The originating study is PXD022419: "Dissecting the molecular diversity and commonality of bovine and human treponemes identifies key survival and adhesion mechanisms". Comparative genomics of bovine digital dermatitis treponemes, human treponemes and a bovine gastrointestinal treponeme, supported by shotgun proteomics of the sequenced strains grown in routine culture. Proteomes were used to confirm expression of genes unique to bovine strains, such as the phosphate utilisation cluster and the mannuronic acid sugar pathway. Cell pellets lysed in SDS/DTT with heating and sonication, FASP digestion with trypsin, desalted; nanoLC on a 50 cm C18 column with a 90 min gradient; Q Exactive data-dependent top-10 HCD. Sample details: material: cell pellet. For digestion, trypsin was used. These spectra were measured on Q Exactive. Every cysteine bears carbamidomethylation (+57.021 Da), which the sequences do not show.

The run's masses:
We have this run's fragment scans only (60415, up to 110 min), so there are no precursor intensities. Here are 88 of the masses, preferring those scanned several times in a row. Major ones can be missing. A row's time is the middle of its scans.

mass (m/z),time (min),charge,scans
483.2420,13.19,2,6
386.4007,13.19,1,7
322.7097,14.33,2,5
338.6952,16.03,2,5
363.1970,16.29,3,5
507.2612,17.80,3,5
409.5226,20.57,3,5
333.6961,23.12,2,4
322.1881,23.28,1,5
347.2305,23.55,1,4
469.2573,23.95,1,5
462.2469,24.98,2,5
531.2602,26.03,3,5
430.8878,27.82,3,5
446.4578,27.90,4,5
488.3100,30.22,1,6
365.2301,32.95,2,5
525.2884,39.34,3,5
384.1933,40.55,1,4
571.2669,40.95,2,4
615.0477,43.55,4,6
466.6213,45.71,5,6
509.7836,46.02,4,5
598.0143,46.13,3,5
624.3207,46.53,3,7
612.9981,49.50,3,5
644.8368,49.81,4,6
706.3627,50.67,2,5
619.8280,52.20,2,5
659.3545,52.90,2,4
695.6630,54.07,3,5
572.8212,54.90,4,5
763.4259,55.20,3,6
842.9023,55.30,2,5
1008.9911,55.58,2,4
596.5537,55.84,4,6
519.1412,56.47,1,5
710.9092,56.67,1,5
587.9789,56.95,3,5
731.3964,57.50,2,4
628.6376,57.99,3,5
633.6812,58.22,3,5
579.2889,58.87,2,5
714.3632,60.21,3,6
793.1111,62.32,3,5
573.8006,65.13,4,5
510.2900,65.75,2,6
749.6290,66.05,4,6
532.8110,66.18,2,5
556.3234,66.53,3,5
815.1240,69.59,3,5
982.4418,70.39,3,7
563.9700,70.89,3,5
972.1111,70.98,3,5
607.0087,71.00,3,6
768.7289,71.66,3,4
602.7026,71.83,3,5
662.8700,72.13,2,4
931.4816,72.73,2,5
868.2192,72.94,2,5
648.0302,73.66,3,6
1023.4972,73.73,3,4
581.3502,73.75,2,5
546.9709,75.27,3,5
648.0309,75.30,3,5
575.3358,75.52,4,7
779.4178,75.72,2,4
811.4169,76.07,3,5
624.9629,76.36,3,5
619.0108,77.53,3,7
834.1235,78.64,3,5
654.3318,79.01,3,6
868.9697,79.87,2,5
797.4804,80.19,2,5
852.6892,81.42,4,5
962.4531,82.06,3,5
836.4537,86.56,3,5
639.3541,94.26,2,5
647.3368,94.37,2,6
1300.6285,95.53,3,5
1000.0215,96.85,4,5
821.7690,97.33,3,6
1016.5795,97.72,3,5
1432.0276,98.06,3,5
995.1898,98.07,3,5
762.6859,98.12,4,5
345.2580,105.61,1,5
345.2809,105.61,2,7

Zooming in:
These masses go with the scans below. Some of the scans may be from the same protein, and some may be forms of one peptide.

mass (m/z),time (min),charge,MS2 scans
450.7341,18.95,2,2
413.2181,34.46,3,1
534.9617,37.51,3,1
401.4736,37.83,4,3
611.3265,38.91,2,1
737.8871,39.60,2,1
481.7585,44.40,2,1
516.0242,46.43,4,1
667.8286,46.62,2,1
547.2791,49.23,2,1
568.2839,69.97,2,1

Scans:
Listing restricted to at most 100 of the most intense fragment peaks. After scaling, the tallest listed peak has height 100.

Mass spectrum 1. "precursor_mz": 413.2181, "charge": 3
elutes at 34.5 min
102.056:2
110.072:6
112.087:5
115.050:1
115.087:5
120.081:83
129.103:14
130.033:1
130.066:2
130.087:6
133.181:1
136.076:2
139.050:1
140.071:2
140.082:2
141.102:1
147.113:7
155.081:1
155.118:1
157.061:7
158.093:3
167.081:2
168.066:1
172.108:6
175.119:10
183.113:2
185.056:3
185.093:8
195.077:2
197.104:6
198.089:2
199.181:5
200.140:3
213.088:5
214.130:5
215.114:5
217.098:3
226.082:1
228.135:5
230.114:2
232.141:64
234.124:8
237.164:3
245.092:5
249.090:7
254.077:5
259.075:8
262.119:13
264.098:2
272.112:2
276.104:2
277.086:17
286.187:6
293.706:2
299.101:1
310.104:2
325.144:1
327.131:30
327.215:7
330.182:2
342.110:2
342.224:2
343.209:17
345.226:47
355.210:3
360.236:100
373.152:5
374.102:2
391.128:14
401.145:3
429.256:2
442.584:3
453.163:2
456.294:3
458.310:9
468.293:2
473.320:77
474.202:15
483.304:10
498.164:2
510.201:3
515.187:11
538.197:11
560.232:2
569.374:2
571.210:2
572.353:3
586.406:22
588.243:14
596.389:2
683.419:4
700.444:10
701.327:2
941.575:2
Match: M[Oxidation]ENFNLIGRK 0.99
Protein: Alkyl hydroperoxide reductase C (ahpC, A0A0B7GXQ1, Treponema phagedenis)
Identified fragments:
- 102.056: imm(E)
- 112.087: imm(R-NH3)
- 120.081: imm(F)
- 129.103: y1-H2O
- 130.087: y1-NH3
- 147.113: y1
- 172.108: y3-NH3++
- 200.140: NL-CO internal
- 213.088: b2-CH4SO
- 214.130: GR internal
- 228.135: NL internal
- 234.124: NF-CO internal
- 237.164: y4++
- 249.090: a2
- 259.075: b2-H2O
- 262.119: NF internal
- 277.086: b2
- 286.187: y2-NH3
- 293.706: y5++
- 327.131: b3-CH4SO
- 327.215: IGR internal
- 342.224: y3-H2O
- 343.209: y3-NH3
- 360.236: y3
- 374.102: b3-NH3
- 391.128: b3
- 456.294: y4-NH3
- 473.320: y4
- 474.202: b4-CH4SO
- 510.201: a4
- 538.197: b4
- 569.374: y5-NH3
- 586.406: y5
- 588.243: b5-CH4SO
- 683.419: y6-NH3
- 700.444: y6
- 701.327: b6-CH4SO

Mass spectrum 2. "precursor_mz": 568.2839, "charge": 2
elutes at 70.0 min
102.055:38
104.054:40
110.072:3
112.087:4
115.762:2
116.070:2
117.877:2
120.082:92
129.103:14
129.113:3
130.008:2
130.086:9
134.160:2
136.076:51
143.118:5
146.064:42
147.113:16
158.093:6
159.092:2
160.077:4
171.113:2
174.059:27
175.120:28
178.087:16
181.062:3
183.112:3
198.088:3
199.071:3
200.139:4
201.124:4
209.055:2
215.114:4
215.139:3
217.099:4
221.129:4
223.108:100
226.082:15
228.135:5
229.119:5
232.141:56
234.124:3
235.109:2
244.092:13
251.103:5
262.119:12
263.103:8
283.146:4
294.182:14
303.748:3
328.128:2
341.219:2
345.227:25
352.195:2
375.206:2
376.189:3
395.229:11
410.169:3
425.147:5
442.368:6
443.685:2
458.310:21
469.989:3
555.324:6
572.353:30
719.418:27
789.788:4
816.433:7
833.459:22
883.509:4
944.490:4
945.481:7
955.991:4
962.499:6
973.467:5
Match: [Acetyl]-MENFNLIGR 0.99
Protein: Alkyl hydroperoxide reductase C (ahpC, A0A0B7GXQ1, Treponema phagedenis)
Identified fragments:
- 102.055: imm(E)
- 104.054: imm(M)
- 112.087: imm(R-NH3)
- 120.082: imm(F)
- 129.113: imm(R)
- 143.118: IG-CO internal
- 146.064: a1
- 158.093: y1-NH3
- 171.113: IG internal
- 174.059: b1
- 175.120: y1
- 200.139: NL-CO internal
- 215.114: y2-NH3
- 226.082: EN-H2O internal
- 228.135: NL internal
- 232.141: y2
- 234.124: NF-CO internal
- 244.092: EN internal
- 262.119: NF internal
- 341.219: NLI internal
- 345.227: y3
- 375.206: FNL internal
- 458.310: y4
- 555.324: y5-NH3
- 572.353: y5
- 719.418: y6
- 816.433: y7-NH3
- 833.459: y7
- 944.490: y8-H2O
- 945.481: y8-NH3

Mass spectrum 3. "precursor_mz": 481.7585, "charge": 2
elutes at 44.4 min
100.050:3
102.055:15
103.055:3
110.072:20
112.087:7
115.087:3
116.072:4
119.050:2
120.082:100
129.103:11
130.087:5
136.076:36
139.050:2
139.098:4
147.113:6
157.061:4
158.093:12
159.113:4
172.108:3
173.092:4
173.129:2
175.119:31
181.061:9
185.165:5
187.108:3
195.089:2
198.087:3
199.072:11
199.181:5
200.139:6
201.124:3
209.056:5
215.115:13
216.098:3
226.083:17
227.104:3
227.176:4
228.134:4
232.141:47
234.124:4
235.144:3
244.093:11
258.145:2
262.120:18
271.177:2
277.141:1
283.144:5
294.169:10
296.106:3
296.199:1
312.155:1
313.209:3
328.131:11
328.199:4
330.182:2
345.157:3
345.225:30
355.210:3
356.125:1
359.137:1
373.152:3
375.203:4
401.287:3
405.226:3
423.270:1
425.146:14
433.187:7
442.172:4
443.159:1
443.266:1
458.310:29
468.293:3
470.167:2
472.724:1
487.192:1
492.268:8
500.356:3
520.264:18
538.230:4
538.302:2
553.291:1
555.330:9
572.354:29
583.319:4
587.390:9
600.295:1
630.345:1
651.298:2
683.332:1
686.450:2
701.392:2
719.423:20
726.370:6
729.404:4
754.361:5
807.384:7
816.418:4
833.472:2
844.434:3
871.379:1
Against scan 2, this peptide measures about 173.05 Da lighter. Shared peaks include scan 2's y1, y2, y3, y4, y5, y6 and y7.
Match: ENFNLIGR 0.99
Protein: Alkyl hydroperoxide reductase C (ahpC, A0A0B7GXQ1, Treponema phagedenis)
Identified fragments:
- 102.055: a1
- 112.087: imm(R-NH3)
- 120.082: imm(F)
- 158.093: y1-NH3
- 175.119: y1
- 199.181: LI-CO internal
- 200.139: NL-CO internal
- 215.115: y2-NH3
- 216.098: a2
- 226.083: b2-H2O
- 227.176: LI internal
- 228.134: NL internal
- 232.141: y2
- 234.124: NF-CO internal
- 244.093: b2
- 262.120: NF internal
- 328.199: y3-NH3
- 345.225: y3
- 373.152: b3-H2O
- 375.203: FNL internal
- 458.310: y4
- 487.192: b4-H2O
- 555.330: y5-NH3
- 572.354: y5
- 719.423: y6
- 833.472: y7
Apparently also in the isolation window: RHPEYAVSVLLR, charge 3, m/z 480.61; its peaks: b2 294.169, y3 401.287, y4 500.356, b4 520.264, y5 587.390, b5 683.332, b6 754.361

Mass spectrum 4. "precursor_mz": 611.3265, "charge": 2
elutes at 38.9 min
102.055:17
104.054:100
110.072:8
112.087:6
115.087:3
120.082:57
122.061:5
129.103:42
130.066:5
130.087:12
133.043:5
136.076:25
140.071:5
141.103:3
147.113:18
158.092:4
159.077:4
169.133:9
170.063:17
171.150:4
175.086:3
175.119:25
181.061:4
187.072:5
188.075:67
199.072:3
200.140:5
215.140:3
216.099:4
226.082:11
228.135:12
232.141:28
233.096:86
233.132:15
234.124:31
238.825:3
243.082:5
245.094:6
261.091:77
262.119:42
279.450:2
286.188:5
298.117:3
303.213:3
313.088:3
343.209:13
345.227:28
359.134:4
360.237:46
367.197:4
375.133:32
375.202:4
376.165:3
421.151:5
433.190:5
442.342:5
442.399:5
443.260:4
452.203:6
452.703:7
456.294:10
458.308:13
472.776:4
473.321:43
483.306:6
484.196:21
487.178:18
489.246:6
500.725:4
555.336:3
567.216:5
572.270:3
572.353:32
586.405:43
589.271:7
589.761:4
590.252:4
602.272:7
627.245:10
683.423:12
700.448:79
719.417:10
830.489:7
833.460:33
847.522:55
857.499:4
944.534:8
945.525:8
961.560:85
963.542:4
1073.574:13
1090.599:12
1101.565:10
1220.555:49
Against scan 1, the neutral mass is about 15.99 Da lighter. The peaks in common include that scan's y1, y3, y4, y5 and y6. Shifted by that mass: that scan's b2 to 261.091, b3 to 375.133.
Match: MENFNLIGRK 0.99
Protein: Alkyl hydroperoxide reductase C (ahpC, A0A0B7GXQ1, Treponema phagedenis)
Identified fragments:
- 102.055: imm(E)
- 104.054: imm(M)
- 112.087: imm(R-NH3)
- 120.082: imm(F)
- 129.103: y1-H2O
- 130.087: y1-NH3
- 147.113: y1
- 200.140: NL-CO internal
- 228.135: NL internal
- 233.096: a2
- 234.124: NF-CO internal
- 243.082: b2-H2O
- 261.091: b2
- 262.119: NF internal
- 286.188: y2-NH3
- 303.213: y2
- 343.209: y3-NH3
- 360.237: y3
- 375.133: b3
- 375.202: FNL internal
- 376.165: NFN internal
- 456.294: y4-NH3
- 473.321: y4
- 489.246: NFNL internal
- 586.405: y5
- 683.423: y6-NH3
- 700.448: y6
- 830.489: y7-NH3
- 847.522: y7
- 944.534: y8-NH3
- 961.560: y8
- 1073.574: y9-NH3
- 1090.599: y9

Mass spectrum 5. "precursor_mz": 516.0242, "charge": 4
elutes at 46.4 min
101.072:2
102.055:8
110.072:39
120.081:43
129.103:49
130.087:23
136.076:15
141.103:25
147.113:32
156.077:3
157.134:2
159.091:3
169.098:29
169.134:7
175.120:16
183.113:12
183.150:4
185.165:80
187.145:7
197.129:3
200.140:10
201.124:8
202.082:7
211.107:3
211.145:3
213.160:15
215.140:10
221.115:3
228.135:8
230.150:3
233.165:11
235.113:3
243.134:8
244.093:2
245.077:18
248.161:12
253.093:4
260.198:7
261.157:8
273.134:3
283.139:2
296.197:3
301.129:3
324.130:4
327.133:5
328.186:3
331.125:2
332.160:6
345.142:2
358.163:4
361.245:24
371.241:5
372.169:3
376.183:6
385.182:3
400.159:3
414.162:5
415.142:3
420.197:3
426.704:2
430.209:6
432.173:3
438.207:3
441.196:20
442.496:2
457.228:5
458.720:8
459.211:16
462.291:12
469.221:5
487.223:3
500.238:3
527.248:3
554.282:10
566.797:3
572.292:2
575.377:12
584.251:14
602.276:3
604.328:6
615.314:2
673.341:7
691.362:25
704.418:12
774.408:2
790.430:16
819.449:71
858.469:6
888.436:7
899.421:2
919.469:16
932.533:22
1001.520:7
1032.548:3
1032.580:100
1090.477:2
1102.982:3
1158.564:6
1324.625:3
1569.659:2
Match: LPAYHDGKFIEVSNETIK 0.99
Protein: Alkyl hydroperoxide reductase C (ahpC, A0A0B7GXQ1, Treponema phagedenis)
Identified fragments:
- 102.055: imm(E)
- 110.072: imm(H)
- 120.081: imm(F)
- 129.103: y1-H2O
- 130.087: y1-NH3
- 136.076: imm(Y)
- 147.113: y1
- 183.150: a2
- 211.145: b2
- 260.198: y2
- 331.125: SNE internal
- 332.160: PAY internal
- 345.142: NET internal
- 361.245: y3
- 372.169: AYH internal
- 432.173: SNET internal
- 438.207: HDGK internal
- 469.221: PAYH internal
- 584.251: PAYHD internal
- 604.328: y5
- 673.341: y6-H2O
- 691.362: y6
- 790.430: y7
- 919.469: y8
- 1032.548: y9
Apparently also in the isolation window: VLDELTLTK, charge 2, m/z 516.30; its peaks: b2 213.160, y2 248.161, b3 328.186, b4 457.228, y4 462.291, y5 575.377, y6 704.418, y7 819.449, y8 932.533

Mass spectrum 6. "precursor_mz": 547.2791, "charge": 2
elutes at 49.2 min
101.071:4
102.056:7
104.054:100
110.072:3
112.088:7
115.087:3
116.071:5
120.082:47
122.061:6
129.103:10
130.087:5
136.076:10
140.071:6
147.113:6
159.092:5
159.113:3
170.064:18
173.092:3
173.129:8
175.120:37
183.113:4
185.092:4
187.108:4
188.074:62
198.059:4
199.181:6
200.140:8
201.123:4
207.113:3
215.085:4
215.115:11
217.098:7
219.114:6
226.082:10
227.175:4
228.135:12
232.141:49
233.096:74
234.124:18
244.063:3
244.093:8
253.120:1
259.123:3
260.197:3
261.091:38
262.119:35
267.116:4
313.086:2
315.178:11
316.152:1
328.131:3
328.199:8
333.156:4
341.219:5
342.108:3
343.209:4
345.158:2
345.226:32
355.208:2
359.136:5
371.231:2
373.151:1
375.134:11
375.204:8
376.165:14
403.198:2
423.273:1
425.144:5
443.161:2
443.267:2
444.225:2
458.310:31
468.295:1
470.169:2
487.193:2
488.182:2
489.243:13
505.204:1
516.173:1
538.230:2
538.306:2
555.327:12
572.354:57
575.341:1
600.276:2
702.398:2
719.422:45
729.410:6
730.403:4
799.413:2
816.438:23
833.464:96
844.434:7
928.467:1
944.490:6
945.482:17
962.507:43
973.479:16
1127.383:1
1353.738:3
Compared with scan 2, the neutral mass is about 42.01 Da lighter. Recurring here: that scan's y1, y2, y3, y4, y5, y6 and y7.
Match: MENFNLIGR 0.99
Protein: Alkyl hydroperoxide reductase C (ahpC, A0A0B7GXQ1, Treponema phagedenis)
Identified fragments:
- 102.056: imm(E)
- 104.054: imm(M)
- 112.088: imm(R-NH3)
- 120.082: imm(F)
- 175.120: y1
- 199.181: LI-CO internal
- 200.140: NL-CO internal
- 215.115: y2-NH3
- 226.082: EN-H2O internal
- 227.175: LI internal
- 228.135: NL internal
- 232.141: y2
- 233.096: a2
- 234.124: NF-CO internal
- 244.093: EN internal
- 261.091: b2
- 262.119: NF internal
- 328.199: y3-NH3
- 341.219: NLI internal
- 345.226: y3
- 375.134: b3
- 375.204: FNL internal
- 376.165: NFN internal
- 458.310: y4
- 489.243: NFNL internal
- 505.204: ENFN internal
- 555.327: y5-NH3
- 572.354: y5
- 702.398: y6-NH3
- 719.422: y6
- 816.438: y7-NH3
- 833.464: y7
- 944.490: y8-H2O
- 945.482: y8-NH3
- 962.507: y8

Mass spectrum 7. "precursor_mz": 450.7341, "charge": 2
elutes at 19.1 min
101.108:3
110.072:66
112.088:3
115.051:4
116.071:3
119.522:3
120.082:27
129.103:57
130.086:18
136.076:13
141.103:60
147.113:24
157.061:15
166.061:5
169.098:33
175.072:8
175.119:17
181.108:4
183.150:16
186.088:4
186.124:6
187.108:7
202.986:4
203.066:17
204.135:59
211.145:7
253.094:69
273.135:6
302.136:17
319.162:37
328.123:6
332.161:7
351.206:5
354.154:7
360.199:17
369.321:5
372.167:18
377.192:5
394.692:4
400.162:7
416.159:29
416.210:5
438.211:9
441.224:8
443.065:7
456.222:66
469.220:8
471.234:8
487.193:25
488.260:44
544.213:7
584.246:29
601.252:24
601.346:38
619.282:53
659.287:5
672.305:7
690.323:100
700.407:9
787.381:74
Match: LPAYHDGK 0.99
Protein: Alkyl hydroperoxide reductase C (ahpC, A0A0B7GXQ1, Treponema phagedenis)
Identified fragments:
- 101.108: imm(K)
- 110.072: imm(H)
- 129.103: y1-H2O
- 130.086: y1-NH3
- 136.076: imm(Y)
- 141.103: PA-CO internal
- 147.113: y1
- 169.098: PA internal
- 183.150: a2
- 186.124: y2-H2O
- 187.108: y2-NH3
- 204.135: y2
- 211.145: b2
- 253.094: HD internal
- 302.136: y3-NH3
- 319.162: y3
- 332.161: PAY internal
- 372.167: AYH internal
- 416.159: YHD internal
- 438.211: y4-H2O
- 456.222: y4
- 469.220: PAYH internal
- 487.193: AYHD internal
- 584.246: PAYHD internal
- 619.282: y5
- 672.305: y6-H2O
- 690.323: y6
- 787.381: y7

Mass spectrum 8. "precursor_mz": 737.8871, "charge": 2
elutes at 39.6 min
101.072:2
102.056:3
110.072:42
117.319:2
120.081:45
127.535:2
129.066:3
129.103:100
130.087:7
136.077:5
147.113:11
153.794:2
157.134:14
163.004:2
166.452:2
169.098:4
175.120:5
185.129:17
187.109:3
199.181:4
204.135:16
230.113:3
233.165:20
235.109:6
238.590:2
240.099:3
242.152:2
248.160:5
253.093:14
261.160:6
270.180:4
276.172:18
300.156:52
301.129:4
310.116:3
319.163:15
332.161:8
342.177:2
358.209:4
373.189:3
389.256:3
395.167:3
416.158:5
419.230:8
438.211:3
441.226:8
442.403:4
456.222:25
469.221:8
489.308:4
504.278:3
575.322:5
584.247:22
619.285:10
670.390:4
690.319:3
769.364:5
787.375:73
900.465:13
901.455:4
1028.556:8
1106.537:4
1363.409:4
Against scan 7, the neutral mass is about 574.31 Da heavier. Recurring here: that scan's y1, y2, y3, y4, y5, y6 and y7.
Match: IADFKLPAYHDGK 0.90
Protein: Alkyl hydroperoxide reductase C (ahpC, A0A0B7GXQ1, Treponema phagedenis)
Identified fragments:
- 110.072: imm(H)
- 120.081: imm(F)
- 129.103: y1-H2O
- 130.087: y1-NH3
- 136.077: imm(Y)
- 147.113: y1
- 157.134: a2
- 169.098: PA internal
- 185.129: b2
- 187.109: y2-NH3
- 204.135: y2
- 235.109: AY internal
- 253.093: HD internal
- 276.172: FK internal
- 300.156: b3
- 301.129: YH internal
- 310.116: HDG internal
- 319.163: y3
- 332.161: PAY internal
- 389.256: FKL internal
- 416.158: YHD internal
- 438.211: y4-H2O
- 456.222: y4
- 469.221: PAYH internal
- 575.322: b5
- 584.247: PAYHD internal
- 619.285: y5
- 670.390: b6-H2O
- 690.319: y6
- 769.364: y7-H2O
- 787.375: y7
- 900.465: y8
- 1028.556: y9

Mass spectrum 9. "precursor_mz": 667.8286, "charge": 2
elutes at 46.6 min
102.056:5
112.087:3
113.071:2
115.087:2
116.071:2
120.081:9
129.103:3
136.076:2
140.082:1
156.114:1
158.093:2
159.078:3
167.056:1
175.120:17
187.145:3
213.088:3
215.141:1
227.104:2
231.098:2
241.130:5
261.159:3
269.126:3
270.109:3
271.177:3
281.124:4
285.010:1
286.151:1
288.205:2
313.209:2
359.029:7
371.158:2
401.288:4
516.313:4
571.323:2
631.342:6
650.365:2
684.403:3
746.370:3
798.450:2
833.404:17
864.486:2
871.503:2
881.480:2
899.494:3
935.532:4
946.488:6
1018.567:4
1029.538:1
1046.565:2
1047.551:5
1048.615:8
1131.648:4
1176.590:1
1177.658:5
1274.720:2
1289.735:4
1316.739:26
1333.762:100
Match: GTETLSDDDLLR 0.99
Protein: Uncharacterized protein (FUT82_14880, A0AAE6M8N0, Treponema phagedenis)
Identified fragments:
- 102.056: imm(E)
- 112.087: imm(R-NH3)
- 158.093: y1-NH3
- 159.078: b2
- 175.120: y1
- 270.109: b3-H2O
- 271.177: y2-NH3
- 288.205: y2
- 371.158: b4-H2O
- 401.288: y3
- 516.313: y4
- 631.342: y5
- 746.370: y6
- 833.404: y7
- 946.488: y8
- 1029.538: y9-H2O
- 1047.551: y9
- 1176.590: y10
Apparently also in the isolation window: REIATINTFLR, charge 2, m/z 667.39; its peaks: b2 286.151, b5 571.323, y5 650.365, b6 684.403, b7 798.450, b8 899.494, y8 935.532, b9 1046.565, y9 1048.615, y10 1177.658

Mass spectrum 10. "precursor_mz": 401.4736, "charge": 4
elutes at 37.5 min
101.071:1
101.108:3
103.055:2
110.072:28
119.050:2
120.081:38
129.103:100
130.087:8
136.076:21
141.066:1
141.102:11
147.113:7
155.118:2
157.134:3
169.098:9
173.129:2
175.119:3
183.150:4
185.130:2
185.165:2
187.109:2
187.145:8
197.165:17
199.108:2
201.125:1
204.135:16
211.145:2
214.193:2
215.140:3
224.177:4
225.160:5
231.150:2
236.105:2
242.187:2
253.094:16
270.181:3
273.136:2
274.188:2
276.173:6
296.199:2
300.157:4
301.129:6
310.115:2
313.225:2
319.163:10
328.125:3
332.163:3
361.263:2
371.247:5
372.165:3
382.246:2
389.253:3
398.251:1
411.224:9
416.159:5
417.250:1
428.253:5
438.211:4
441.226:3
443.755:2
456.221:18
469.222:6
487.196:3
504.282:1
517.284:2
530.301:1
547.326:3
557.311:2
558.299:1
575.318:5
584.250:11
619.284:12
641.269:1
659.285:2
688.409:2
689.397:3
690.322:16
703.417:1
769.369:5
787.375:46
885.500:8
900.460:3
Compared with scan 8, this peptide measures about 128.11 Da heavier. Shared peaks include that scan's y1, y2, y3, y4, y5, y6, y7 and y8. Moved by the same mass: that scan's b3 to 428.253 (b4 here), b5 to 703.417 (b6 here).
Match: KIADFKLPAYHDGK 0.99
Protein: Alkyl hydroperoxide reductase C (ahpC, A0A0B7GXQ1, Treponema phagedenis)
Identified fragments:
- 101.108: a1
- 110.072: imm(H)
- 120.081: imm(F)
- 129.103: y1-H2O
- 130.087: y1-NH3
- 136.076: imm(Y)
- 141.102: PA-CO internal
- 147.113: y1
- 157.134: IA-CO internal
- 169.098: PA internal
- 183.150: LP-CO internal
- 185.130: IA internal
- 187.109: y2-NH3
- 204.135: y2
- 211.145: LP internal
- 214.193: a2
- 224.177: b2-H2O
- 225.160: b2-NH3
- 242.187: b2
- 253.094: HD internal
- 273.136: YH-CO internal
- 276.173: FK internal
- 296.199: b3-NH3
- 300.157: IAD internal
- 301.129: YH internal
- 310.115: HDG internal
- 313.225: b3
- 319.163: y3
- 332.163: PAY internal
- 372.165: AYH internal
- 389.253: FKL internal
- 411.224: b4-NH3
- 416.159: YHD internal
- 428.253: b4
- 438.211: y4-H2O
- 456.221: y4
- 469.222: PAYH internal
- 487.196: AYHD internal
- 504.282: DFKL internal
- 547.326: a5
- 557.311: b5-H2O
- 558.299: b5-NH3
- 575.318: b5
- 584.250: PAYHD internal
- 619.284: y5
- 641.269: PAYHDG internal
- 690.322: y6
- 703.417: b6
- 769.369: y7-H2O
- 787.375: y7
- 900.460: y8

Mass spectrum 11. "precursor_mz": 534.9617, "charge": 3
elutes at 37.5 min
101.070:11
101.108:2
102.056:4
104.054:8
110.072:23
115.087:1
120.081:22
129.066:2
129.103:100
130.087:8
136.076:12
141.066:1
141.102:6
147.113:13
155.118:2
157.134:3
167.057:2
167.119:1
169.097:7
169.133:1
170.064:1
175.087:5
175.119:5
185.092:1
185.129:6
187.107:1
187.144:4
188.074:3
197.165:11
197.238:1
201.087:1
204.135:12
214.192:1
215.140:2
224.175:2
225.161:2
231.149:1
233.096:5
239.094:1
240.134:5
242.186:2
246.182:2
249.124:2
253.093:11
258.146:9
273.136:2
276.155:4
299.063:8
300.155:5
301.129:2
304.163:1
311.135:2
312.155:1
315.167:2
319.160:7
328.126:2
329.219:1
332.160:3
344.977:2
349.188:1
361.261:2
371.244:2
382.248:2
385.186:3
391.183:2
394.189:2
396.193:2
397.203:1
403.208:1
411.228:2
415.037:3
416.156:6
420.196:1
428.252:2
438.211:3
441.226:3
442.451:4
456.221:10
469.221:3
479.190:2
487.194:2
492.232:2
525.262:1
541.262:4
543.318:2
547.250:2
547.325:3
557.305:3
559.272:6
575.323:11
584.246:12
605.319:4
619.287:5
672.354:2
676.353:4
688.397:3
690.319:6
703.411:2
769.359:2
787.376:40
Same neutral mass as scan 10, at another charge and at about the same time. Recurring here: that scan's b6, y1, y2, y3, y4, y5, y6 and y7.
Match: KIADFKLPAYHDGK 0.99
Protein: Alkyl hydroperoxide reductase C (ahpC, A0A0B7GXQ1, Treponema phagedenis)
Identified fragments:
- 101.108: a1
- 110.072: imm(H)
- 120.081: imm(F)
- 129.103: y1-H2O
- 130.087: y1-NH3
- 136.076: imm(Y)
- 147.113: y1
- 187.107: y2-NH3
- 204.135: y2
- 214.192: a2
- 224.175: b2-H2O
- 225.161: b2-NH3
- 242.186: b2
- 300.155: IAD internal
- 319.160: y3
- 332.160: PAY internal
- 385.186: y7-H2O++
- 394.189: y7++
- 411.228: b4-NH3
- 416.156: YHD internal
- 428.252: b4
- 438.211: y4-H2O
- 456.221: y4
- 469.221: PAYH internal
- 487.194: AYHD internal
- 547.325: a5
- 557.305: b5-H2O
- 575.323: b5
- 584.246: PAYHD internal
- 619.287: y5
- 672.354: y12-H2O++
- 690.319: y6
- 703.411: b6
- 769.359: y7-H2O
- 787.376: y7
Apparently also in the isolation window: KEAETLQQALTDEK, charge 3, m/z 535.28; its peaks: b2 258.146, y2 276.155, y3 391.183, y4 492.232, b5 559.272, y5 605.319, y6 676.353

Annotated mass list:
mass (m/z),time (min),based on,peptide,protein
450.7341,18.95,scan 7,LPAYHDGK,ahpC
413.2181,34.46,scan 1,M[Oxidation]ENFNLIGRK,ahpC
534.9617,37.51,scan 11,KIADFKLPAYHDGK,ahpC
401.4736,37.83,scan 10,KIADFKLPAYHDGK,ahpC
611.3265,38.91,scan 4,MENFNLIGRK,ahpC
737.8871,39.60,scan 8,IADFKLPAYHDGK,ahpC
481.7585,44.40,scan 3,ENFNLIGR,ahpC
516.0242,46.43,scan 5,LPAYHDGKFIEVSNETIK,ahpC
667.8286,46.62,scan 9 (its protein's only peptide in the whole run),GTETLSDDDLLR,Uncharacterized protein (A0AAE6M8N0) (rests on one peptide)
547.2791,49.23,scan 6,MENFNLIGR,ahpC
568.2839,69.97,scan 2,[Acetyl]-MENFNLIGR,ahpC

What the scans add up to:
- Scans 1, 2, 3, 4, 5, 6, 7, 8, 10 and 11: 7 peptides of Alkyl hydroperoxide reductase C (ahpC, A0A0B7GXQ1, Treponema phagedenis). These scans cover residues 1-33 of its 190 residues.